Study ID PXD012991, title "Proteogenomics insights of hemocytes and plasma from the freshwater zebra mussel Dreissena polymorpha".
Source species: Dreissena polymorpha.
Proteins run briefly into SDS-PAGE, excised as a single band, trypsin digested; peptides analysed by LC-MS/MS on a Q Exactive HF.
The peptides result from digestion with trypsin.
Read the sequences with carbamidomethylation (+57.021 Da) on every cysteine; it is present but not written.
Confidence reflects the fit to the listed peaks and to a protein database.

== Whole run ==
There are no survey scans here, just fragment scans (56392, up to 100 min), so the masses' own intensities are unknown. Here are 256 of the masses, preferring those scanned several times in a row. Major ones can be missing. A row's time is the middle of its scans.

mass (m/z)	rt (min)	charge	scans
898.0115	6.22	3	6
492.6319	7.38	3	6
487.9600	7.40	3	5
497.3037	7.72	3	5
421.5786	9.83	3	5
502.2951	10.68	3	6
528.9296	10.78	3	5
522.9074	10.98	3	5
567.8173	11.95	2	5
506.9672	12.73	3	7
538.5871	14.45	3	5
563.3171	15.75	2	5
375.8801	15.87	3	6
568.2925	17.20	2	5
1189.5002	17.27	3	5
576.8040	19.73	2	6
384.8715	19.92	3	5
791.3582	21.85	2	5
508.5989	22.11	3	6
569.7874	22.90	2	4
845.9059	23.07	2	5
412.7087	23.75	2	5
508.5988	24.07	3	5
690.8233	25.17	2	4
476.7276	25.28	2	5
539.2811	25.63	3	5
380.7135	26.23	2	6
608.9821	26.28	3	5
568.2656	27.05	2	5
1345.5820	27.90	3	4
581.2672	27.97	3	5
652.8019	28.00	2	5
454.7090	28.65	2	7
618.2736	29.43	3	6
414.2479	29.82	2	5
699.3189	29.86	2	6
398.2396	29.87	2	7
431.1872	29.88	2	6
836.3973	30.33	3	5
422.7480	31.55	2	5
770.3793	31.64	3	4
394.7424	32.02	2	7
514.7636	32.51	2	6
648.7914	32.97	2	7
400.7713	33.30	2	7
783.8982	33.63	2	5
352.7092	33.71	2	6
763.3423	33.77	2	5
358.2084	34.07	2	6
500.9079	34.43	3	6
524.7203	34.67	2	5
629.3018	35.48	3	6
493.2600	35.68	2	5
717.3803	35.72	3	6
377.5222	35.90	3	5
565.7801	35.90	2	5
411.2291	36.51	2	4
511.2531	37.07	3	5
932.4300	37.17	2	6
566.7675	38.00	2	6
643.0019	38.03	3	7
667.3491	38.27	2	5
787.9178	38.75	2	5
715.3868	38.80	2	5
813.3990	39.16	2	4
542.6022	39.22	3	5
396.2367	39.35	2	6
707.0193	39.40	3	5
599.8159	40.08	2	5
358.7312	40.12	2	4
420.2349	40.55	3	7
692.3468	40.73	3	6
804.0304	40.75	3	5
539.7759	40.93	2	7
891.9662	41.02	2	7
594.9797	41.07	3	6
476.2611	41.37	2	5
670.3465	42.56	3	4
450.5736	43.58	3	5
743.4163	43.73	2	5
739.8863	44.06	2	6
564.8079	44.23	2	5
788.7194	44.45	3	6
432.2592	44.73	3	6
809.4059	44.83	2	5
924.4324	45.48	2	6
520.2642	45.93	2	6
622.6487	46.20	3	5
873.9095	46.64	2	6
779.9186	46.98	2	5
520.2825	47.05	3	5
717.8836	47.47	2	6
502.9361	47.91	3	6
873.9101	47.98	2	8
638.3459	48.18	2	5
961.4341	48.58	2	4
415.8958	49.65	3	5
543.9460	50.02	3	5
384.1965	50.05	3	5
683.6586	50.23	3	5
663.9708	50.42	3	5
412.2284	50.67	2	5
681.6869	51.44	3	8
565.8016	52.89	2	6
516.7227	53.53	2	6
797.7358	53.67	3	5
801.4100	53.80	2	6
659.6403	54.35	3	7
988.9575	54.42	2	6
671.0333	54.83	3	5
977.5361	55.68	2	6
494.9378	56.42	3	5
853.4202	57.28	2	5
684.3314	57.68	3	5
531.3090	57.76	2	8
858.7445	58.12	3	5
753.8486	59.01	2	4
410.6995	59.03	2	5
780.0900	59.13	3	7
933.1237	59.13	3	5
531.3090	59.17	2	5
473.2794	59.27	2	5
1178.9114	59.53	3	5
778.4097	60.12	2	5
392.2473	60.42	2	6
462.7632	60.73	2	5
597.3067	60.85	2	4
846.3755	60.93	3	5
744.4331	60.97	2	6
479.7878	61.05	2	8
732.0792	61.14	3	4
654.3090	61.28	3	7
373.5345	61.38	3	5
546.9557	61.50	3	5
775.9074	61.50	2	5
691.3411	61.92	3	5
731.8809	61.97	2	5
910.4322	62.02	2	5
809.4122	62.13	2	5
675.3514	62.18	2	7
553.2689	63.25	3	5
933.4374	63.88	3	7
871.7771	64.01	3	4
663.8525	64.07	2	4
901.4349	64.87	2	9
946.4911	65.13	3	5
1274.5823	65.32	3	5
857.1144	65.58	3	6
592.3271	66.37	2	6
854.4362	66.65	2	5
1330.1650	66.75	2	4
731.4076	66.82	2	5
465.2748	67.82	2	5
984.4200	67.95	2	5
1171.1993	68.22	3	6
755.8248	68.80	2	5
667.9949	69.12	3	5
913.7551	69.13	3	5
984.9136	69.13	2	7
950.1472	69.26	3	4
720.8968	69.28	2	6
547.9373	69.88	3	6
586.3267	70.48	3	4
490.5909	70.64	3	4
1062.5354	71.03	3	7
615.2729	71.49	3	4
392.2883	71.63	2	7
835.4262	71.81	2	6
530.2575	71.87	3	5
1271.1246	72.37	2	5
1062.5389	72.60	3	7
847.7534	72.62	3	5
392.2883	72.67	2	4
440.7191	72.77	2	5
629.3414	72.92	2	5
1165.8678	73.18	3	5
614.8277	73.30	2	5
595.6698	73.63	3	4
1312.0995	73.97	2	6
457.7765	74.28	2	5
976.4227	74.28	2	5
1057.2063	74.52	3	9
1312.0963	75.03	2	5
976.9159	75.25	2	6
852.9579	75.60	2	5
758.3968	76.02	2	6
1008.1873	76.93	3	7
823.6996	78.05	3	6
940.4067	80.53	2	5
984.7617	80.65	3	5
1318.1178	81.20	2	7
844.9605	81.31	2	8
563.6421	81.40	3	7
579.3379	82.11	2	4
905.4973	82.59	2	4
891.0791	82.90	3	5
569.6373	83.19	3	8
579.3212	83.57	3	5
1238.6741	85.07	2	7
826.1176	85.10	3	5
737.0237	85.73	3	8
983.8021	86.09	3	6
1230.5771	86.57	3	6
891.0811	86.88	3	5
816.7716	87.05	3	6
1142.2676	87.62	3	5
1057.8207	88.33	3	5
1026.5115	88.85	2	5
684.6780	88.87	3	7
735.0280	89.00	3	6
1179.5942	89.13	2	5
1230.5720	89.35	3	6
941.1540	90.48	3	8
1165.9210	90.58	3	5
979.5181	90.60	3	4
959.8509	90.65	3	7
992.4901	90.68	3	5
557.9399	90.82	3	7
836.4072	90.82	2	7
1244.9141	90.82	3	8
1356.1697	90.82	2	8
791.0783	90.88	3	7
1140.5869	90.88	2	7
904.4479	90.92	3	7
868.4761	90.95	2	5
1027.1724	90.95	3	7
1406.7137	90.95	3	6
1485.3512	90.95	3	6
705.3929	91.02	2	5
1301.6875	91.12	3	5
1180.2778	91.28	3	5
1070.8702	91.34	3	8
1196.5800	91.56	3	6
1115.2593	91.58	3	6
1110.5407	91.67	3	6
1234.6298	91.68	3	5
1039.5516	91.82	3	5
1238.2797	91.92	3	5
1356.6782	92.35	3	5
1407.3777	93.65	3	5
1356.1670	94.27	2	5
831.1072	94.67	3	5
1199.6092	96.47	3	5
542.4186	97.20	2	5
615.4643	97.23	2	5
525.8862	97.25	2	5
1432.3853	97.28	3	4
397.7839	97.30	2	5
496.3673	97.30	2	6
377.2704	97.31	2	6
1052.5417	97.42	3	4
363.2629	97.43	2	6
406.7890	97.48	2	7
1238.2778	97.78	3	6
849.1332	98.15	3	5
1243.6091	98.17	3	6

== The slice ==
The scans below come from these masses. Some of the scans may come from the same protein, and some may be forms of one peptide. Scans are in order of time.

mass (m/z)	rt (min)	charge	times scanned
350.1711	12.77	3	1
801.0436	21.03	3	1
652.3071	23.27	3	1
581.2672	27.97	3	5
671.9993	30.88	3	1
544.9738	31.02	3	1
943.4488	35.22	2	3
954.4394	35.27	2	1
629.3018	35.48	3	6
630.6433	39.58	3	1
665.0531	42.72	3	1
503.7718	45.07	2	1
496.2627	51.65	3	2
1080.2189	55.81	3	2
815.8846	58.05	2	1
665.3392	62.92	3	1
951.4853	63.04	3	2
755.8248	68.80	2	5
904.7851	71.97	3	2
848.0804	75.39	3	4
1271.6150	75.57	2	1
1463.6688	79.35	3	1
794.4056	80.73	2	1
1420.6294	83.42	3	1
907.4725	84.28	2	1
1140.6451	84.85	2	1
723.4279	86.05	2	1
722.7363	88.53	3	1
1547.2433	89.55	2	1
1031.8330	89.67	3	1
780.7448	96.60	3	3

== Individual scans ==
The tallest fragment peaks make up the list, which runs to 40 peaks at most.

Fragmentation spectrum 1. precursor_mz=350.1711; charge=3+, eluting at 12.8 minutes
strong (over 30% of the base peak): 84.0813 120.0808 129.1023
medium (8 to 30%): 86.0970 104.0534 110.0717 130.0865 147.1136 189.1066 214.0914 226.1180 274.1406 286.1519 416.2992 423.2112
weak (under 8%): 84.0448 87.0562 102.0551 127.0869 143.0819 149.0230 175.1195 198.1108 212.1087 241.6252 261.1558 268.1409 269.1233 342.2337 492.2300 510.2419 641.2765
Fragment ions:
147.1136 → y1
261.1558 → y2
286.1519 → b2
423.2112 → b3
212.1087 → b3++
510.2419 → b4
641.2765 → b5
129.1023 → y1-H2O
130.0865 → y1-NH3
268.1409 → b2-H2O
269.1233 → b2-NH3
492.2300 → b4-H2O
102.0551 → a1
84.0448 → Imm-E-H2O
84.0813 → Imm-K-NH3
87.0562 → Imm-N
104.0534 → Imm-M
110.0717 → Imm-H
120.0808 → Imm-F
Peptide matches:
1. ERHSMFNK (99%)
From: Uncharacterized protein (DPMN_169963, A0A9D4DXH5)

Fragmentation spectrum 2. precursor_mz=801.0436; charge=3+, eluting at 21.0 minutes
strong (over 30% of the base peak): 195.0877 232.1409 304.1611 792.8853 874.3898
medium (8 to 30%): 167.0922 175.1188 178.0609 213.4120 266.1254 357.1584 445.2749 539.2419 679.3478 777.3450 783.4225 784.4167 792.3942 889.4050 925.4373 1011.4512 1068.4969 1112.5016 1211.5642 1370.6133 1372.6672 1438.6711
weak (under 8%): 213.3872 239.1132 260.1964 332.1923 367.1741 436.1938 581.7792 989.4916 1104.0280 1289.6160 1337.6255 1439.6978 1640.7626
Fragment ions:
175.1188 → y1
304.1611 → y2
777.3450 → y6
874.3898 → y7
1011.4512 → y8
1112.5016 → y9
1211.5642 → y10
1438.6711 → y13
1640.7626 → y15
889.4050 → y16++
1068.4969 → y20++
1104.0280 → y21++
195.0877 → b2
266.1254 → b3
367.1741 → b4
539.2419 → b12++
1289.6160 → b14
436.1938 → b5-H2O
1372.6672 → b15-H2O
167.0922 → a2
239.1132 → TH internal
Peptide matches:
1. GHATSVAHSDGGIVTHPTEQDER (99%)
From: Peptidase C14 caspase domain-containing protein (DPMN_178169, A0A9D4IIF4)

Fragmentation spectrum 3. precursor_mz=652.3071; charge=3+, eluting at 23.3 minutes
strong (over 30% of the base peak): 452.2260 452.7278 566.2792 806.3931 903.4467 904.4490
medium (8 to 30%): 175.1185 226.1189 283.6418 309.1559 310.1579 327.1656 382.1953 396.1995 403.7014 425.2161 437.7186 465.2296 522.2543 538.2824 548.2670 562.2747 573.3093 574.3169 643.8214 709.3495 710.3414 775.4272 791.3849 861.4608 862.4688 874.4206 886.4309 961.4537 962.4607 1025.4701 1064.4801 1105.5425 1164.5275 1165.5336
Fragment ions:
175.1185 → y1
425.2161 → y3
562.2747 → y4
709.3495 → y5
806.3931 → y6
403.7014 → y6++
903.4467 → y7
452.2260 → y7++
1164.5275 → y9
465.2296 → b4
566.2792 → b5
283.6418 → b5++
791.3849 → b7
396.1995 → b7++
886.4309 → y7-NH3
548.2670 → b5-H2O
874.4206 → b8-H2O
437.7186 → b8-H2O++
538.2824 → a5
226.1189 → PQ internal
309.1559 → TPQ-H2O internal
327.1656 → TPQ internal
452.7278 → y7++ iso1
904.4490 → y7 iso1
1165.5336 → y9 iso1
Peptide matches:
1. GRHNTPQTCPPFHYSR (99%)
From: Thaumatin-like protein (DPMN_098697, A0A9D4LCL7)

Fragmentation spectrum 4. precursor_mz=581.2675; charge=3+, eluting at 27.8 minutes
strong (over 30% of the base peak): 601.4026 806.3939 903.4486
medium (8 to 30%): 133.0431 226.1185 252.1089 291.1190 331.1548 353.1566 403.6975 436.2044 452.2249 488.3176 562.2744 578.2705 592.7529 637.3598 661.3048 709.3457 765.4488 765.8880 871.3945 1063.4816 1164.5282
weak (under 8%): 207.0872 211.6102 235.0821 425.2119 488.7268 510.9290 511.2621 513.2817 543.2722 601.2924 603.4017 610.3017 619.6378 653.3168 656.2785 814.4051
Compared with scan 3, the neutral mass is about 213.12 Da lighter. The peaks in common include scan 3's y3, y4, y5, y6, y6++, y7, y7++ and y9. Shifted by that mass: scan 3's b4 to 252.1089 (b2 here), b5 to 353.1566 (b3 here), b7 to 578.2705 (b5 here).
Fragment ions:
425.2119 → y3
562.2744 → y4
709.3457 → y5
806.3939 → y6
403.6975 → y6++
903.4486 → y7
452.2249 → y7++
1063.4816 → y8
1164.5282 → y9
252.1089 → b2
353.1566 → b3
578.2705 → b5
235.0821 → b2-NH3
661.3048 → b6-H2O
331.1548 → b6-H2O++
871.3945 → precursor++
226.1185 → PQ internal
133.0431 → Imm-C(cam)
Peptide matches:
1. HNTPQTCPPFHYSR (99%)
From: Thaumatin-like protein (DPMN_098697, A0A9D4LCL7)

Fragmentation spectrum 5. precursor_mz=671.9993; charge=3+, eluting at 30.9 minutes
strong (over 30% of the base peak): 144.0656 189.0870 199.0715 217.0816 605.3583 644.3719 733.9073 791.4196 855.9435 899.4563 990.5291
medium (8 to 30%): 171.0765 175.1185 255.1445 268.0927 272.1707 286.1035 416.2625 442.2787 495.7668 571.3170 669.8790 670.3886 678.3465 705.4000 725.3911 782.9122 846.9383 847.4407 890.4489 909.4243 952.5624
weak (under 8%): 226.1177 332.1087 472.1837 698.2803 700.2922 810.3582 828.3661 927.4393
Fragment ions:
175.1185 → y1
272.1707 → y2
442.2787 → y4
571.3170 → y5
670.3886 → y6
952.5624 → y9
605.3583 → y11++
669.8790 → y12++
705.4000 → y13++
733.9073 → y14++
791.4196 → y15++
855.9435 → y16++
899.4563 → y17++
217.0816 → b2
255.1445 → y2-NH3
725.3911 → y14-NH3++
782.9122 → y15-NH3++
846.9383 → y16-H2O++
847.4407 → y16-NH3++
890.4489 → y17-H2O++
199.0715 → b2-H2O
286.1035 → b3-H2O
189.0870 → a2
332.1087 → SED internal
Peptide matches:
1. DTSEDGAETRPGKVEGLPR (99%)
From: RCC1-like domain-containing protein (DPMN_131044, A0A9D4JYY3)
Looks chimeric with: MATHTQGTVVPSKPFSAEK (3+), giving y6 678.3465, b8 828.3661, b9 927.4393, y9 990.5291

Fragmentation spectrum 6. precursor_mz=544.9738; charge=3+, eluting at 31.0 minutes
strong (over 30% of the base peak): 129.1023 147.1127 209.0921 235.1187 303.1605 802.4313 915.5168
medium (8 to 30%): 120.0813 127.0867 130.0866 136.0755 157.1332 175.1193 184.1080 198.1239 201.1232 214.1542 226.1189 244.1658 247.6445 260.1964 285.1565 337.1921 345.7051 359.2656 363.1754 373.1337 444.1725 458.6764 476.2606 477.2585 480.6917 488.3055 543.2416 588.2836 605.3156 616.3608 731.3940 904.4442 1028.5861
Fragment ions:
147.1127 → y1
260.1964 → y2
359.2656 → y3
488.3055 → y4
616.3608 → y5
731.3940 → y6
802.4313 → y7
915.5168 → y8
1028.5861 → y9
477.2585 → b4
605.3156 → b5
303.1605 → b5++
129.1023 → y1-H2O
130.0866 → y1-NH3
226.1189 → b2-NH3
588.2836 → b5-NH3
235.1187 → PH internal
363.1754 → PHQ internal
373.1337 → DQE internal
444.1725 → ADQE internal
476.2606 → PHQI internal
Peptide matches:
1. NKPHQILADQEVIK (99%)
From: RCC1-like domain-containing protein (DPMN_131044, A0A9D4JYY3)

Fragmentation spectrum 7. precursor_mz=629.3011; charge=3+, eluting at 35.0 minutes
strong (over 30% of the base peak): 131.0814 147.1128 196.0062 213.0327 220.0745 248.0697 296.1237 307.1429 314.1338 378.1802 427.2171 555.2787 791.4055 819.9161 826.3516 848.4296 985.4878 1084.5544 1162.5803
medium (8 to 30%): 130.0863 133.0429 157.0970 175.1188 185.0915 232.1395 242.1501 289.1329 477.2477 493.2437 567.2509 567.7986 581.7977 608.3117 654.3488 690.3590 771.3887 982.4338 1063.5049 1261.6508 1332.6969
Fragment ions:
147.1128 → y1
307.1429 → y2
378.1802 → y3
477.2477 → y4
690.3590 → y7
791.4055 → y8
848.4296 → y9
985.4878 → y10
493.2437 → y10++
1084.5544 → y11
771.3887 → y15++
819.9161 → y16++
248.0697 → b2
130.0863 → y1-NH3
289.1329 → y2-H2O
654.3488 → y13-H2O++
220.0745 → a2
157.0970 → GV internal
185.0915 → PS internal
242.1501 → LQ internal
296.1237 → PSE-H2O internal
314.1338 → PSE internal
427.2171 → PSEL internal
555.2787 → PSELQ internal
133.0429 → Imm-C(cam)
Peptide matches:
1. SCPSELQVHGTGGVVACK (99%)
From: Thaumatin-like protein (DPMN_098697, A0A9D4LCL7)

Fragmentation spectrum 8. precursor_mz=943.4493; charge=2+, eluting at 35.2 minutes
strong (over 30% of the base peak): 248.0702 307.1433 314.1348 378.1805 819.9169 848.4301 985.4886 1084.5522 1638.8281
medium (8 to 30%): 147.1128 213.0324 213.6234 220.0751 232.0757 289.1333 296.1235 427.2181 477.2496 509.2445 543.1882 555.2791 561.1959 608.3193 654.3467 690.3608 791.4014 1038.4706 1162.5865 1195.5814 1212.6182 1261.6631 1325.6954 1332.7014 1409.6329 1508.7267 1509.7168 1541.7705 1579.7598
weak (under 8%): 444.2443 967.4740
Same neutral mass as scan 7, at another charge and at about the same time. Recurring here: that scan's y3, y4, y7, y8, y9, y10, y11 and y16++.
Fragment ions:
147.1128 → y1
307.1433 → y2
378.1805 → y3
477.2496 → y4
690.3608 → y7
791.4014 → y8
848.4301 → y9
985.4886 → y10
1084.5522 → y11
1212.6182 → y12
1325.6954 → y13
1541.7705 → y15
1638.8281 → y16
819.9169 → y16++
248.0702 → b2
561.1959 → b5
1038.4706 → b9
1409.6329 → b14
1508.7267 → b15
1579.7598 → b16
289.1333 → y2-H2O
967.4740 → y10-H2O
1195.5814 → y12-NH3
654.3467 → y13-H2O++
543.1882 → b5-H2O
220.0751 → a2
232.0757 → AC internal
296.1235 → PSE-H2O internal
314.1348 → PSE internal
427.2181 → PSEL internal
555.2791 → PSELQ internal
Peptide matches:
1. SCPSELQVHGTGGVVACK (99%)
From: Thaumatin-like protein (DPMN_098697, A0A9D4LCL7)

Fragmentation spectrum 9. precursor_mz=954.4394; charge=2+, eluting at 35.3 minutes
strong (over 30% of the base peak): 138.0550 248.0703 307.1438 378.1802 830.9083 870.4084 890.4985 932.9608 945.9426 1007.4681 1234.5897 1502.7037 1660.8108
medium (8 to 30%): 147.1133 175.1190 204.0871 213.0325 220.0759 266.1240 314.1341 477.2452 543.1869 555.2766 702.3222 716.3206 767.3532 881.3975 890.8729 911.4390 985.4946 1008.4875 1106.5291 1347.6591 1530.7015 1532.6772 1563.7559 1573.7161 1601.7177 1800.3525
Fragment ions: no ion series assigned
Peptide matches: not identified

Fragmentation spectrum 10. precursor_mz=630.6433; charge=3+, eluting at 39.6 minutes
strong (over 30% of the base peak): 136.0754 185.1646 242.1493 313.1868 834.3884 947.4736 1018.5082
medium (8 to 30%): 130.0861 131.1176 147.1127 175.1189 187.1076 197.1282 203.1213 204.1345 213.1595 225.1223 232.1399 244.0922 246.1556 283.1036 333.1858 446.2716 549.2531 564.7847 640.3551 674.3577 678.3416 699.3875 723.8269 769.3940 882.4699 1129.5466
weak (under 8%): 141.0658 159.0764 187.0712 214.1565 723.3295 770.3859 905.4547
Fragment ions:
147.1127 → y1
204.1345 → y2
549.2531 → y5
905.4547 → y9
1129.5466 → y11
723.3295 → y15++
213.1595 → b2
130.0861 → y1-NH3
187.1076 → y2-NH3
185.1646 → a2
723.8269 → y15++ iso1
Peptide matches:
1. IVMVSGGDSHTAALSEEGK with an M+2 precursor (90%)
From: RCC1-like domain-containing protein (DPMN_131044, A0A9D4JYY3)

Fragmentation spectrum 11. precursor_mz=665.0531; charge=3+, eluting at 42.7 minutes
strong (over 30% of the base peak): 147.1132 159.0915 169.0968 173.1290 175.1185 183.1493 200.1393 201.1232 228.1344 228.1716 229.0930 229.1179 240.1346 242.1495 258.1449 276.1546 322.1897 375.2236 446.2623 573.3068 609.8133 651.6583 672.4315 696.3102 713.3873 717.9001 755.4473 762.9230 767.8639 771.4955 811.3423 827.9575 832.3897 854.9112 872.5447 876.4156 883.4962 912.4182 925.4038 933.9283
Fragment ions:
147.1132 → y1
276.1546 → y2
375.2236 → y3
446.2623 → y4
672.4315 → y6
771.4955 → y7
872.5447 → y8
713.3873 → y14++
762.9230 → y15++
883.4962 → y17++
228.1716 → b2
717.9001 → b14++
258.1449 → y2-H2O
Peptide matches:
1. KVIQVSSGGQHTVLLAVEK (99%)
From: RCC1-like domain-containing protein (DPMN_131044, A0A9D4JYY3)

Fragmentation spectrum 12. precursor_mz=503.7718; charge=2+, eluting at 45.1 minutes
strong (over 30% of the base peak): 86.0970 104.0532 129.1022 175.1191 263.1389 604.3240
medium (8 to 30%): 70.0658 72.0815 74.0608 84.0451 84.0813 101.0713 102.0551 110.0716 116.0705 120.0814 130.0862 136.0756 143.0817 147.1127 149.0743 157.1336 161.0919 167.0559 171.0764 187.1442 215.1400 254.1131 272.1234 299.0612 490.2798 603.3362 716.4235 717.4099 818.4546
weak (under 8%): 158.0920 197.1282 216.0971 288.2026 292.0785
Fragment ions:
175.1191 → y1
288.2026 → y2
490.2798 → y4
604.3240 → y5
717.4099 → y6
818.4546 → y7
158.0920 → y1-NH3
171.0764 → b2-H2O
272.1234 → b3-H2O
161.0919 → a2
187.1442 → TI-CO internal
197.1282 → TI-H2O internal
215.1400 → TI internal
74.0608 → Imm-T
86.0970 → Imm-L/I
104.0532 → Imm-M
Peptide matches:
1. STTINAMLR (99%)
From: Dynamin-type G domain-containing protein (DPMN_047743, A0A9D4HZF3)

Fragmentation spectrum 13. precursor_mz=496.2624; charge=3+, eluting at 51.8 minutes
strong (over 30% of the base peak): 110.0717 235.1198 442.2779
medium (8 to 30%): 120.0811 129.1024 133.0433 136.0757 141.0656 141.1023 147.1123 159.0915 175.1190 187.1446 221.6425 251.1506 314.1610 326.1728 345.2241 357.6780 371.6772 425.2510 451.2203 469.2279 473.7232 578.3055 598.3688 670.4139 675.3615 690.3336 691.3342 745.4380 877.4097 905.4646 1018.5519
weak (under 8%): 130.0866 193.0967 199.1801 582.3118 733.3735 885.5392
Fragment ions:
175.1190 → y1
345.2241 → y3
442.2779 → y4
221.6425 → y4++
598.3688 → y6
745.4380 → y7
905.4646 → y8
1018.5519 → y9
578.3055 → y10++
675.3615 → y12++
235.1198 → b2
469.2279 → b4
582.3118 → b5
371.6772 → b6++
473.7232 → b8++
425.2510 → y4-NH3
314.1610 → b3-H2O
451.2203 → b4-H2O
251.1506 → HL internal
110.0717 → Imm-H
120.0811 → Imm-F
133.0433 → Imm-C(cam)
Peptide matches:
1. HPPHLCFGVPGLR (99%)
From: DUF4773 domain-containing protein (DPMN_036378, A0A9D4RLE8)

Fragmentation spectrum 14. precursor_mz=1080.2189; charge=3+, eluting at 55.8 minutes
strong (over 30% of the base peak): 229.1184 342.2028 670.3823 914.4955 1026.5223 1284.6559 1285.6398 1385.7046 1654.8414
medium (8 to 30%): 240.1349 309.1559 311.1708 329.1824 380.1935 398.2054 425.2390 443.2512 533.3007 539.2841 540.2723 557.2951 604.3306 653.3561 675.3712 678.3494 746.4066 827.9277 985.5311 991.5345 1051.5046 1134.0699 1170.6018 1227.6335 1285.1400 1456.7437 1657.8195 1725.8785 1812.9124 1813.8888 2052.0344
Fragment ions:
604.3306 → y5
675.3712 → y6
746.4066 → y7
914.4955 → y9
985.5311 → y10
1227.6335 → y14
1385.7046 → y16
1456.7437 → y17
1654.8414 → y19
827.9277 → y19++
1725.8785 → y20
1812.9124 → y21
2052.0344 → y24
1026.5223 → y24++
1134.0699 → y27++
1285.1400 → y31++
229.1184 → b2
342.2028 → b3
443.2512 → b4
557.2951 → b5
670.3823 → b6
1284.6559 → b14
329.1824 → y6-H2O++
425.2390 → b4-H2O
539.2841 → b5-H2O
540.2723 → b5-NH3
653.3561 → b6-NH3
240.1349 → APA internal
311.1708 → APAA internal
398.2054 → PAASA internal
Peptide matches:
1. DLITNIGSSAGSAPAASAPTATGGGGAAPAAAAKEEK (90%)
From: Large ribosomal subunit protein P1 (DPMN_183119, A0A9D4DGM2)

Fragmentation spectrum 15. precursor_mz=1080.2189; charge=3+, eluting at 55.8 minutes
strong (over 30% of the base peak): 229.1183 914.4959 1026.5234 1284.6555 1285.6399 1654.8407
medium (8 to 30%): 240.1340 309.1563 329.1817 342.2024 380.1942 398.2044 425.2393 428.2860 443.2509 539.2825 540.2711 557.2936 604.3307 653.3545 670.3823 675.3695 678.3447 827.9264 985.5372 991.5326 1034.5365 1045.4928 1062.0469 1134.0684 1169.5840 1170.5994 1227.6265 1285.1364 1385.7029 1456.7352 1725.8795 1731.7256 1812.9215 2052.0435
The same precursor as scan 14 and at about the same time. Recurring here: scan 14's y19, y19++, y20, y21, y24, y24++, y27++ and y31++.
Fragment ions:
604.3307 → y5
675.3695 → y6
914.4959 → y9
985.5372 → y10
1170.5994 → y13
1227.6265 → y14
1385.7029 → y16
1456.7352 → y17
1654.8407 → y19
827.9264 → y19++
1725.8795 → y20
1812.9215 → y21
2052.0435 → y24
1026.5234 → y24++
1062.0469 → y25++
1134.0684 → y27++
1169.5840 → y28++
1285.1364 → y31++
229.1183 → b2
342.2024 → b3
443.2509 → b4
557.2936 → b5
670.3823 → b6
1284.6555 → b14
329.1817 → y6-H2O++
425.2393 → b4-H2O
539.2825 → b5-H2O
540.2711 → b5-NH3
653.3545 → b6-NH3
240.1340 → APA internal
398.2044 → PAASA internal
1285.6399 → y31++ iso1
Peptide matches:
1. DLITNIGSSAGSAPAASAPTATGGGGAAPAAAAKEEK (90%)
From: Large ribosomal subunit protein P1 (DPMN_183119, A0A9D4DGM2)

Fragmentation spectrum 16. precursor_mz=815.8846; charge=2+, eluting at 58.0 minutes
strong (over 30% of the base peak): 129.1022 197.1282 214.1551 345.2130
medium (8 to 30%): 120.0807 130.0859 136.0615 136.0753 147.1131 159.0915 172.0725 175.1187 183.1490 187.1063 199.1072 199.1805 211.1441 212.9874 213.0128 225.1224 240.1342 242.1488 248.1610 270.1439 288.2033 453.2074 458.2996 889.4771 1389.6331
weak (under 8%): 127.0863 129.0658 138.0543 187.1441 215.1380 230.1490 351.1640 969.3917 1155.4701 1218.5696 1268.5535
Fragment ions:
147.1131 → y1
248.1610 → y2
345.2130 → y3
458.2996 → y4
1218.5696 → y11
1389.6331 → y13
242.1488 → b2
129.1022 → y1-H2O
130.0859 → y1-NH3
230.1490 → y2-H2O
225.1224 → b2-NH3
453.2074 → b5-NH3
969.3917 → b10-H2O
1155.4701 → b11-H2O
1268.5535 → b12-H2O
214.1551 → a2
172.0725 → GN internal
183.1490 → LP-CO internal
199.1072 → PT internal
211.1441 → LP internal
159.0915 → Imm-W
Peptide matches:
1. QLGNGSEDDAWLPTK (90%)
From: RCC1-like domain-containing protein (DPMN_131044, A0A9D4JYY3)

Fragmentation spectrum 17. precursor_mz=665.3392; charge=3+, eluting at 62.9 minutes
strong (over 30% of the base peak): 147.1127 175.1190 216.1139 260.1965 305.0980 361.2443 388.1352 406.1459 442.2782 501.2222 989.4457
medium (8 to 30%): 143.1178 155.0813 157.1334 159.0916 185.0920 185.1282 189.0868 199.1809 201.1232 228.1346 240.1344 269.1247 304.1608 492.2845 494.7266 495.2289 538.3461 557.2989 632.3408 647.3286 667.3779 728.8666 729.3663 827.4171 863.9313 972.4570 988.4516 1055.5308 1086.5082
Fragment ions:
175.1190 → y1
538.3461 → y4
827.4171 → y6
1055.5308 → y8
728.8666 → y12++
863.9313 → y15++
143.1178 → a2
729.3663 → y12++ iso1
Peptide matches:
1. GLPGNVSDAKDLCELLHR (90%)
From: Uncharacterized protein (DPMN_086726, A0A9D4QVG2)

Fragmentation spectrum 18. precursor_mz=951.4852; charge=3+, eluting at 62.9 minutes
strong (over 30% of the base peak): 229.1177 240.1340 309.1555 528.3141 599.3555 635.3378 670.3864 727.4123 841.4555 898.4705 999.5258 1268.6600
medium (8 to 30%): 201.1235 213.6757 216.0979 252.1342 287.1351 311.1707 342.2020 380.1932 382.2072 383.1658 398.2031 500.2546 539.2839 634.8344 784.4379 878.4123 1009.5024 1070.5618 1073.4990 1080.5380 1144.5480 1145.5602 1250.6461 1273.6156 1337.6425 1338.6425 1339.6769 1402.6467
Compared with scan 14, the neutral mass is about 386.20 Da lighter. Shared peaks include that scan's b2, b3 and b6. Shifted by that mass, divided by the ion's charge: that scan's y16 to 999.5258 (y13 here), y17 to 1070.5618 (y14 here), y19 to 1268.6600 (y16 here), y19++ to 634.8344 (y16++ here), y20 to 1339.6769 (y17 here).
Fragment ions:
528.3141 → y6
599.3555 → y7
784.4379 → y10
841.4555 → y11
898.4705 → y12
999.5258 → y13
500.2546 → y13++
1070.5618 → y14
1268.6600 → y16
634.8344 → y16++
1339.6769 → y17
229.1177 → b2
342.2020 → b3
670.3864 → b6
727.4123 → b7
1250.6461 → y16-H2O
539.2839 → b5-H2O
1338.6425 → b15-NH3
201.1235 → a2
216.0979 → TN internal
240.1340 → APA internal
287.1351 → AGSA internal
311.1707 → APAA internal
382.2072 → PAAAA internal
398.2031 → PAASA internal
635.3378 → y16++ iso1
Peptide matches:
1. DLITNIGSSAGSAPAASAPTATGGGGAAPAAAAK (90%)
From: Large ribosomal subunit protein P1 (DPMN_183119, A0A9D4DGM2)

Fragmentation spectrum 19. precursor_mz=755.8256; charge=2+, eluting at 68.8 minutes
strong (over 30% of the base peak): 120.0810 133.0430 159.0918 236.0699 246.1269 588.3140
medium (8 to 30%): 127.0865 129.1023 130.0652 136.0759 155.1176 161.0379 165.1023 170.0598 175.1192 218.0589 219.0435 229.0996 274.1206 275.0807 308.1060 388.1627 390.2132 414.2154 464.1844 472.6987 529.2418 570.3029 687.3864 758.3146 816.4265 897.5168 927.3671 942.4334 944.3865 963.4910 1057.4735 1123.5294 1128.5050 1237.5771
Fragment ions:
236.0699 → y2
529.2418 → b5
944.3865 → b8
472.6987 → b8++
1057.4735 → b9
1128.5050 → b10
218.0589 → y2-H2O
120.0810 → Imm-F
133.0430 → Imm-C(cam)
136.0759 → Imm-Y
159.0918 → Imm-W
Peptide matches:
1. WPGSTHYDIAFCG (90%)
From: Thaumatin-like protein (DPMN_098697, A0A9D4LCL7)

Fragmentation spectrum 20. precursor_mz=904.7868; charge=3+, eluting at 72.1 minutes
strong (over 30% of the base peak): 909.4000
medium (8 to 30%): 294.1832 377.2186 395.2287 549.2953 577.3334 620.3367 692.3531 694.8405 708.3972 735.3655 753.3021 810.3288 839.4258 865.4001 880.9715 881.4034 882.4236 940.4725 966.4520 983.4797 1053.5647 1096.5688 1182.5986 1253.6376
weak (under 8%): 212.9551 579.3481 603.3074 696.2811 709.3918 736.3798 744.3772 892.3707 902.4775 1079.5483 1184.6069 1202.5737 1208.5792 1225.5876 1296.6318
Fragment ions:
549.2953 → y5
620.3367 → y6
735.3655 → y7
882.4236 → y8
983.4797 → y9
1096.5688 → y10
1225.5876 → y11
1296.6318 → y12
902.4775 → y17++
696.2811 → b7
753.3021 → b8
810.3288 → b9
909.4000 → b10
1202.5737 → b13
744.3772 → b16++
603.3074 → y6-NH3
865.4001 → y8-NH3
966.4520 → y9-NH3
1079.5483 → y10-NH3
1208.5792 → y11-NH3
892.3707 → b10-NH3
881.4034 → a10
294.1832 → VPP internal
395.2287 → PPVT internal
579.3481 → PPVTLA internal
Peptide matches:
1. GVHCNGAGGVPPVTLAEITFDAGSSK[Carbamyl]K (90%)
From: Thaumatin-like protein (DPMN_098697, A0A9D4LCL7)

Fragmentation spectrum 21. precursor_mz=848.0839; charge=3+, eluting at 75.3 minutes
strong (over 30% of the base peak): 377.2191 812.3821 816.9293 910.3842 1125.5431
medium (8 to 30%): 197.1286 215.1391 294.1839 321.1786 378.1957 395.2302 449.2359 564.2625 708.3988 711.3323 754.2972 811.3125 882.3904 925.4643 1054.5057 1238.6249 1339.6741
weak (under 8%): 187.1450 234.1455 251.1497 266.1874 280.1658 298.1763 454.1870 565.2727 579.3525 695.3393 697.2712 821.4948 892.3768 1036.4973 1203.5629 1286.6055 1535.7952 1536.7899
Fragment ions:
234.1455 → y2
321.1786 → y3
378.1957 → y4
449.2359 → y5
564.2625 → y6
711.3323 → y7
812.3821 → y8
925.4643 → y9
1054.5057 → y10
1125.5431 → y11
1238.6249 → y12
1339.6741 → y13
1535.7952 → y15
816.9293 → y16++
454.1870 → b4
697.2712 → b7
754.2972 → b8
811.3125 → b9
910.3842 → b10
1203.5629 → b13
1036.4973 → y10-H2O
892.3768 → b10-H2O
1286.6055 → b14-H2O
882.3904 → a10
187.1450 → TL-CO internal
197.1286 → VP internal
215.1391 → TL internal
280.1658 → PVT-H2O internal
294.1839 → VPP internal
298.1763 → PVT internal
395.2302 → PPVT internal
579.3525 → PPVTLA internal
1536.7899 → y15 iso1
Peptide matches:
1. GVHCN[Deamidated]GAGGVPPVTLAEITFDAGSSK (95%)
From: Thaumatin-like protein (DPMN_098697, A0A9D4LCL7)

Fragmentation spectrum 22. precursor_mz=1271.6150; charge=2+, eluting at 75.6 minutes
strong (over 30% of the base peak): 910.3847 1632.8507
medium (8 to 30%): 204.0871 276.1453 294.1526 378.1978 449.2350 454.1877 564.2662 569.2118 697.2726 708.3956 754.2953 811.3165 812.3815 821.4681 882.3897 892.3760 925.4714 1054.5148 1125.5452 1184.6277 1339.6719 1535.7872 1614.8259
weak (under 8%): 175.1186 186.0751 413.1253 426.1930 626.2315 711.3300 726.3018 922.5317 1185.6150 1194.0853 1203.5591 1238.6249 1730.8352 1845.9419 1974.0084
The same neutral mass as scan 21, in a different charge state and at about the same time. Shared peaks include scan 21's y7, y8, y9, y10, y11, y12, y13 and y15.
Fragment ions:
378.1978 → y4
449.2350 → y5
564.2662 → y6
711.3300 → y7
812.3815 → y8
925.4714 → y9
1054.5148 → y10
1125.5452 → y11
1238.6249 → y12
1339.6719 → y13
1535.7872 → y15
1632.8507 → y16
1845.9419 → y19
1974.0084 → y21
294.1526 → b3
454.1877 → b4
569.2118 → b5
626.2315 → b6
697.2726 → b7
754.2953 → b8
811.3165 → b9
910.3847 → b10
1203.5591 → b13
1730.8352 → b18
1614.8259 → y16-H2O
276.1453 → b3-H2O
892.3760 → b10-H2O
426.1930 → a4
726.3018 → a8
882.3897 → a10
413.1253 → HCN[Deamidated] internal
Peptide matches:
1. GVHCN[Deamidated]GAGGVPPVTLAEITFDAGSSK (99%)
From: Thaumatin-like protein (DPMN_098697, A0A9D4LCL7)

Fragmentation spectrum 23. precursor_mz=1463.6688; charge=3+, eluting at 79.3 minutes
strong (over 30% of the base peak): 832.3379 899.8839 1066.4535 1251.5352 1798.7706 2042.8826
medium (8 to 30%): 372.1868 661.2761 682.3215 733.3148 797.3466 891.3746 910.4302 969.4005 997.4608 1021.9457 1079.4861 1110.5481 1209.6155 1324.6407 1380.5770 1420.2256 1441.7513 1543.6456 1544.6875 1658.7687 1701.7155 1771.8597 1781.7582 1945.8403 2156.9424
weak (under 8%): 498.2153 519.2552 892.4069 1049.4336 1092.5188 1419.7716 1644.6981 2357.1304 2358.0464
Fragment ions:
498.2153 → y3
661.2761 → y4
832.3379 → y6
969.4005 → y7
1066.4535 → y8
1251.5352 → y10
1380.5770 → y11
1543.6456 → y12
1644.6981 → y13
1701.7155 → y14
1798.7706 → y15
899.8839 → y15++
1945.8403 → y16
2042.8826 → y17
1021.9457 → y17++
2156.9424 → y18
372.1868 → b3
519.2552 → b4
682.3215 → b5
797.3466 → b6
910.4302 → b7
997.4608 → b8
1110.5481 → b9
1209.6155 → b10
1324.6407 → b11
1658.7687 → b14
1771.8597 → b15
1049.4336 → y8-NH3
891.3746 → y15-NH3++
Peptide matches:
1. KQDFYDISLVDGYNIQMSINPFPGTYEGQPHGNYYCR with an M+2 precursor (80%)
2. KQDFYDISLVDGYNIQMSIN[Deamidated]PFPGTYEGQPHGNYYCR with an M+1 precursor (15%)
From: Thaumatin-like protein (DPMN_098697, A0A9D4LCL7)

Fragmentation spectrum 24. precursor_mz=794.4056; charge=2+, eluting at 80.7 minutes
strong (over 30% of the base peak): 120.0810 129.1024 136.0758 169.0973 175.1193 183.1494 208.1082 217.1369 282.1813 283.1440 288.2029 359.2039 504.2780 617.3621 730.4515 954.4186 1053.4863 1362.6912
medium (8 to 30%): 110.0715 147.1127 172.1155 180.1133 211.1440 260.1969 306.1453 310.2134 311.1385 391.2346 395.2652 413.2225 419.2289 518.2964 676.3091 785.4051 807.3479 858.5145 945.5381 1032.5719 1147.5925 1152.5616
Fragment ions:
175.1193 → y1
359.2039 → y3
676.3091 → y6
807.3479 → y7
954.4186 → y8
1053.4863 → y9
1152.5616 → y10
1362.6912 → y12
208.1082 → b2-H2O
306.1453 → b3-NH3
419.2289 → b4-NH3
518.2964 → b5-NH3
617.3621 → b6-NH3
785.4051 → precursor-H2O++
183.1494 → PL-CO internal
211.1440 → PL internal
310.2134 → PLV internal
120.0810 → Imm-F
Peptide matches:
1. QPPLVVFMAMDSPR (99%)
From: Peptidase C14 caspase domain-containing protein (DPMN_178169, A0A9D4IIF4)
Looks chimeric with: MIPAIISDNGGYDSSQLISELR (3+), giving y2 288.2029, b4 413.2225, y4 504.2780, y6 730.4515, y8 945.5381, y9 1032.5719, y10 1147.5925

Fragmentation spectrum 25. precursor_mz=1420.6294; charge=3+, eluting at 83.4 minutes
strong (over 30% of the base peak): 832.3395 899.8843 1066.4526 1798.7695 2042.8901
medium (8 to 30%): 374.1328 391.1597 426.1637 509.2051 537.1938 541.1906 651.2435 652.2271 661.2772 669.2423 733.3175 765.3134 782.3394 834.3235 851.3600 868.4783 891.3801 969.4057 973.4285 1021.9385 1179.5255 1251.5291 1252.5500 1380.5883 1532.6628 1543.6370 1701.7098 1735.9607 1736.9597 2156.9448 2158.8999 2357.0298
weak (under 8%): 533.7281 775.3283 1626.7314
Fragment ions:
661.2772 → y4
775.3283 → y5
832.3395 → y6
969.4057 → y7
1066.4526 → y8
533.7281 → y8++
1251.5291 → y10
1380.5883 → y11
1543.6370 → y12
1701.7098 → y14
851.3600 → y14++
1798.7695 → y15
899.8843 → y15++
973.4285 → y16++
2042.8901 → y17
1021.9385 → y17++
2156.9448 → y18
2357.0298 → y20
1532.6628 → y26++
391.1597 → b3
669.2423 → b5
782.3394 → b6
891.3801 → y15-NH3++
374.1328 → b3-NH3
537.1938 → b4-NH3
651.2435 → b5-H2O
652.2271 → b5-NH3
765.3134 → b6-NH3
1179.5255 → b10-NH3
1626.7314 → b14-H2O
426.1637 → DFY internal
541.1906 → DFYD internal
Peptide matches:
1. QDFYDISLVDGYN[Deamidated]IQMSINPFPGTYEGQPHGNYYCR (55%)
2. QDFYDISLVDGYNIQ[Deamidated]MSINPFPGTYEGQPHGNYYCR (15%)
3. QDFYDISLVDGYNIQMSIN[Deamidated]PFPGTYEGQPHGNYYCR (15%)
4. QDFYDISLVDGYNIQMSINPFPGTYEGQPHGNYYCR with an M+1 precursor (5%)
From: Thaumatin-like protein (DPMN_098697, A0A9D4LCL7)

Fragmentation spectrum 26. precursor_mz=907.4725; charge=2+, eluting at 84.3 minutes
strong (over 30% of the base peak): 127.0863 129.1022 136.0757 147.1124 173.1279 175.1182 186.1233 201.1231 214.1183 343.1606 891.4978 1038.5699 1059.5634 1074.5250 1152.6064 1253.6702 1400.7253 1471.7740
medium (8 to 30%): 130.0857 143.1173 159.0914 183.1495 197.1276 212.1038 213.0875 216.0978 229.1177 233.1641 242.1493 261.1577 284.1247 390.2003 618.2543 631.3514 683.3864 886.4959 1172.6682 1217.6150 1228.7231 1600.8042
Fragment ions:
175.1182 → y1
631.3514 → y6
891.4978 → y8
1038.5699 → y9
1152.6064 → y10
1253.6702 → y11
1400.7253 → y12
1471.7740 → y13
1600.8042 → y14
214.1183 → b2
343.1606 → b3
186.1233 → a2
173.1279 → TV-CO internal
201.1231 → TV internal
216.0978 → TN internal
229.1177 → VE internal
233.1641 → FI-CO internal
242.1493 → VAA internal
261.1577 → FI internal
Peptide matches:
1. NVEAFTNFFINTVAAR (90%)
From: Glutamyl-tRNA(Gln) amidotransferase subunit B, mitochondrial (DPMN_129769, A0A9D4JXQ1)

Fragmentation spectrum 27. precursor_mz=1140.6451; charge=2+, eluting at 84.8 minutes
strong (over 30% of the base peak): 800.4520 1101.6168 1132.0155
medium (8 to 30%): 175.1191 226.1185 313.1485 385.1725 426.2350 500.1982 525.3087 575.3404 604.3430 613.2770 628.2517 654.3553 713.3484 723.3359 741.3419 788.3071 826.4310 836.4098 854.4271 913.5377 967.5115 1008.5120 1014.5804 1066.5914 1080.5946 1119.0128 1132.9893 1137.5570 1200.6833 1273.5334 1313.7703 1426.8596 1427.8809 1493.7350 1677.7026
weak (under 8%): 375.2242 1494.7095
Fragment ions:
375.2242 → y3
575.3404 → y5
800.4520 → y7
913.5377 → y8
1014.5804 → y9
1101.6168 → y10
1200.6833 → y11
1313.7703 → y12
1426.8596 → y13
741.3419 → b7
854.4271 → b8
967.5115 → b9
1080.5946 → b10
723.3359 → b7-H2O
836.4098 → b8-H2O
713.3484 → a7
826.4310 → a8
226.1185 → PQ internal
313.1485 → PQS internal
385.1725 → PTDA internal
426.2350 → IPQS internal
500.1982 → PTDAD internal
Peptide matches:
1. IPTDADQLLLVSTIPQSLVEK (90%)
From: Peptidase C14 caspase domain-containing protein (DPMN_178169, A0A9D4IIF4)

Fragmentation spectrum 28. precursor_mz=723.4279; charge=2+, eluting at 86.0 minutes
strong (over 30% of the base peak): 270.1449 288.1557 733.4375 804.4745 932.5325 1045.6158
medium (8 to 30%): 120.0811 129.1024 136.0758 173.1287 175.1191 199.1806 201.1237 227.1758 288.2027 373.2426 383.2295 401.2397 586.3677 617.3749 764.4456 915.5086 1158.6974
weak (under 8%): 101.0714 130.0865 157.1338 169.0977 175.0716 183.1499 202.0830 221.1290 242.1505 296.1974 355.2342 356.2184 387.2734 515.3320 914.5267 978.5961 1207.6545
Fragment ions:
175.1191 → y1
288.2027 → y2
387.2734 → y3
515.3320 → y4
586.3677 → y5
733.4375 → y6
804.4745 → y7
932.5325 → y8
1045.6158 → y9
1158.6974 → y10
175.0716 → b2
288.1557 → b3
401.2397 → b4
915.5086 → y8-NH3
270.1449 → b3-H2O
383.2295 → b4-H2O
373.2426 → a4
173.1287 → SL-CO internal
199.1806 → LL-CO internal
201.1237 → SL internal
227.1758 → LL internal
242.1505 → IQ internal
355.2342 → LIQ internal
101.0714 → Imm-Q
120.0811 → Imm-F
Peptide matches:
1. SSLLIQAFAQVLR (99%)
From: Peptidase C14 caspase domain-containing protein (DPMN_178169, A0A9D4IIF4)

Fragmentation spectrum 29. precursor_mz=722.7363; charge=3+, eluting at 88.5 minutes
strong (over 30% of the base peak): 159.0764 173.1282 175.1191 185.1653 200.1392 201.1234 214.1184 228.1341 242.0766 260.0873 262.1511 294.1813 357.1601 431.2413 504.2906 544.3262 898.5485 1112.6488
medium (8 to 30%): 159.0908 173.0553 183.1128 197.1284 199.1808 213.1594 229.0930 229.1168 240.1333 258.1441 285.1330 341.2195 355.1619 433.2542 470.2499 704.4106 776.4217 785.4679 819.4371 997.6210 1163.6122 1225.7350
Fragment ions:
294.1813 → y2
431.2413 → y3
544.3262 → y4
785.4679 → y6
898.5485 → y7
997.6210 → y8
1112.6488 → y9
1225.7350 → y10
173.0553 → b2
260.0873 → b3
242.0766 → b3-H2O
355.1619 → b4-H2O
240.1333 → GSL-H2O internal
258.1441 → GSL internal
341.2195 → LNL internal
Peptide matches:
1. DGSLNLINNLDVLQLIHFK (99%)
From: non-specific serine/threonine protein kinase (DPMN_101936, A0A9D4LID8)

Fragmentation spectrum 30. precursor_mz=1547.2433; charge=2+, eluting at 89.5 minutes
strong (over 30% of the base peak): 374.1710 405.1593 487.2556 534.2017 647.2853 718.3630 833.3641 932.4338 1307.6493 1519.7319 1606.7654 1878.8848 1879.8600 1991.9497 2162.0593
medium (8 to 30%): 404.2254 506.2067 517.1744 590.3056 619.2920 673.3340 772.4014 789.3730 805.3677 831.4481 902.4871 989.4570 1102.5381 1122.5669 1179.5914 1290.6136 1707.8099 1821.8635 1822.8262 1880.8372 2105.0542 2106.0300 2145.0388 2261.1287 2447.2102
Fragment ions:
404.2254 → y3
590.3056 → y4
718.3630 → y6
831.4481 → y7
902.4871 → y8
1122.5669 → y10
1179.5914 → y11
1307.6493 → y12
1519.7319 → y14
1606.7654 → y15
1707.8099 → y16
1821.8635 → y17
1878.8848 → y18
1991.9497 → y19
2105.0542 → y20
2162.0593 → y21
2261.1287 → y22
2447.2102 → y23
405.1593 → b3
534.2017 → b4
647.2853 → b5
833.3641 → b6
932.4338 → b7
989.4570 → b8
1102.5381 → b9
1290.6136 → y12-NH3
2145.0388 → y21-NH3
506.2067 → a4
619.2920 → a5
805.3677 → a6
374.1710 → PFE internal
487.2556 → PFEI internal
673.3340 → PFEIW internal
772.4014 → PFEIWV internal
Peptide matches:
1. CPFEIWVGILGNTSPDQGGYALGAWQTR (99%)
From: Thaumatin-like protein (DPMN_098697, A0A9D4LCL7)

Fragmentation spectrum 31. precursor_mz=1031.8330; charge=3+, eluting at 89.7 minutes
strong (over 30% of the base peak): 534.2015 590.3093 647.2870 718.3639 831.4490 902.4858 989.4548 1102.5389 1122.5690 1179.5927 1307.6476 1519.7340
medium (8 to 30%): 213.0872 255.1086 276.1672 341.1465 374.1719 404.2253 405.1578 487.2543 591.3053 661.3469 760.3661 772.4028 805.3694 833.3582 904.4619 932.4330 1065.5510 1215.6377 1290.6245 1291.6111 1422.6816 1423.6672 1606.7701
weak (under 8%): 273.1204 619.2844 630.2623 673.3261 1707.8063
The same neutral mass as scan 30, in a different charge state and at about the same time. Shared peaks include that scan's y7, y8, y10, y11, y12, y14, y15 and y16.
Fragment ions:
276.1672 → y2
404.2253 → y3
590.3093 → y4
661.3469 → y5
718.3639 → y6
831.4490 → y7
902.4858 → y8
1065.5510 → y9
1122.5690 → y10
1179.5927 → y11
1307.6476 → y12
1422.6816 → y13
1519.7340 → y14
760.3661 → y14++
1606.7701 → y15
1707.8063 → y16
405.1578 → b3
534.2015 → b4
647.2870 → b5
833.3582 → b6
932.4330 → b7
989.4548 → b8
1102.5389 → b9
1215.6377 → b10
1290.6245 → y12-NH3
805.3694 → a6
213.0872 → PD internal
255.1086 → GNT-H2O internal
273.1204 → GNT internal
341.1465 → PDQ internal
374.1719 → PFE internal
487.2543 → PFEI internal
772.4028 → PFEIWV internal
Peptide matches:
1. CPFEIWVGILGNTSPDQGGYALGAWQTR (99%)
From: Thaumatin-like protein (DPMN_098697, A0A9D4LCL7)

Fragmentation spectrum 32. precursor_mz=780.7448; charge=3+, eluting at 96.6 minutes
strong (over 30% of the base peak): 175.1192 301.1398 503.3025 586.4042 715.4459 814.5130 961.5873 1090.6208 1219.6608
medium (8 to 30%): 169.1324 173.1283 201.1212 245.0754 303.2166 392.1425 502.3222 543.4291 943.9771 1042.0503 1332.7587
Fragment ions: no ion series assigned
Peptide matches: none found

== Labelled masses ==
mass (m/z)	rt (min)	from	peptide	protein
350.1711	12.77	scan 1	ERHSMFNK	Uncharacterized protein (A0A9D4DXH5)
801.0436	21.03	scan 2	GHATSVAHSDGGIVTHPTEQDER	Peptidase C14 caspase domain-containing protein (A0A9D4IIF4)
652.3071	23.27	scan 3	GRHNTPQTCPPFHYSR	Thaumatin-like protein (A0A9D4LCL7)
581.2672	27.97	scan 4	HNTPQTCPPFHYSR	Thaumatin-like protein (A0A9D4LCL7)
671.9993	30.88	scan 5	DTSEDGAETRPGKVEGLPR	RCC1-like domain-containing protein (A0A9D4JYY3)
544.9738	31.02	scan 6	NKPHQILADQEVIK	RCC1-like domain-containing protein (A0A9D4JYY3)
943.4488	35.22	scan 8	SCPSELQVHGTGGVVACK	Thaumatin-like protein (A0A9D4LCL7)
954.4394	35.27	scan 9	unassigned	-
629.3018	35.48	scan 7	SCPSELQVHGTGGVVACK	Thaumatin-like protein (A0A9D4LCL7)
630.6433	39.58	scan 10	IVMVSGGDSHTAALSEEGK with an M+2 precursor	RCC1-like domain-containing protein (A0A9D4JYY3)
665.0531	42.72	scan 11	KVIQVSSGGQHTVLLAVEK	RCC1-like domain-containing protein (A0A9D4JYY3)
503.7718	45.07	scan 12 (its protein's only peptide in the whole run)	STTINAMLR	Dynamin-type G domain-containing protein (A0A9D4HZF3) (rests on one peptide)
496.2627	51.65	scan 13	HPPHLCFGVPGLR	DUF4773 domain-containing protein (A0A9D4RLE8)
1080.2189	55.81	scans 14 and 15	DLITNIGSSAGSAPAASAPTATGGGGAAPAAAAKEEK	Large ribosomal subunit protein P1 (A0A9D4DGM2)
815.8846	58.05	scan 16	QLGNGSEDDAWLPTK	RCC1-like domain-containing protein (A0A9D4JYY3)
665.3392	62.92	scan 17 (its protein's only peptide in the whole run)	GLPGNVSDAKDLCELLHR	Uncharacterized protein (A0A9D4QVG2) (rests on one peptide)
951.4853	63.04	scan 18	DLITNIGSSAGSAPAASAPTATGGGGAAPAAAAK	Large ribosomal subunit protein P1 (A0A9D4DGM2)
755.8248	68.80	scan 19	WPGSTHYDIAFCG	Thaumatin-like protein (A0A9D4LCL7)
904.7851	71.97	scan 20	GVHCNGAGGVPPVTLAEITFDAGSSK[Carbamyl]K	Thaumatin-like protein (A0A9D4LCL7)
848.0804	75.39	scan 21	GVHCN[Deamidated]GAGGVPPVTLAEITFDAGSSK	Thaumatin-like protein (A0A9D4LCL7)
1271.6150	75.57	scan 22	GVHCN[Deamidated]GAGGVPPVTLAEITFDAGSSK	Thaumatin-like protein (A0A9D4LCL7)
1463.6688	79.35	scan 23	KQDFYDISLVDGYNIQMSINPFPGTYEGQPHGNYYCR with an M+2 precursor (uncertain)	Thaumatin-like protein (A0A9D4LCL7)
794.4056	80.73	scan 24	QPPLVVFMAMDSPR	Peptidase C14 caspase domain-containing protein (A0A9D4IIF4)
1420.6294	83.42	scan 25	QDFYDISLVDGYN[Deamidated]IQMSINPFPGTYEGQPHGNYYCR (modification uncertain)	Thaumatin-like protein (A0A9D4LCL7)
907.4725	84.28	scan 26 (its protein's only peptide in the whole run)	NVEAFTNFFINTVAAR	Glutamyl-tRNA(Gln) amidotransferase subunit B, mitochondrial (A0A9D4JXQ1) (rests on one peptide)
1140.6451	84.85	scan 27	IPTDADQLLLVSTIPQSLVEK	Peptidase C14 caspase domain-containing protein (A0A9D4IIF4)
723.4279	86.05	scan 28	SSLLIQAFAQVLR	Peptidase C14 caspase domain-containing protein (A0A9D4IIF4)
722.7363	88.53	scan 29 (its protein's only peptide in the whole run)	DGSLNLINNLDVLQLIHFK	non-specific serine/threonine protein kinase (A0A9D4LID8) (rests on one peptide)
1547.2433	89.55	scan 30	CPFEIWVGILGNTSPDQGGYALGAWQTR	Thaumatin-like protein (A0A9D4LCL7)
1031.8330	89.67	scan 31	CPFEIWVGILGNTSPDQGGYALGAWQTR	Thaumatin-like protein (A0A9D4LCL7)
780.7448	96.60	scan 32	unassigned	-

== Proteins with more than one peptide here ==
- Scans 2, 24, 27 and 28: 4 peptides of Peptidase C14 caspase domain-containing protein (DPMN_178169, A0A9D4IIF4). These scans cover residues 22-35, 194-237 and 250-262 of its 312 residues.
- Scans 3, 4, 7, 8, 19, 20, 21, 22, 23, 25, 30 and 31: 9 peptides of Thaumatin-like protein (DPMN_098697, A0A9D4LCL7). These scans cover residues 24-51, 82-144, 155-172, 187-202 and 229-241 of its 241 residues.
- Scans 5, 6, 10, 11 and 16: 5 peptides of RCC1-like domain-containing protein (DPMN_131044, A0A9D4JYY3). These scans cover residues 103-140, 163-176, 370-384 and 394-412 of its 412 residues.
- Scans 14, 15 and 18: 2 peptides of Large ribosomal subunit protein P1 (DPMN_183119, A0A9D4DGM2). These scans cover residues 58-94 of its 116 residues.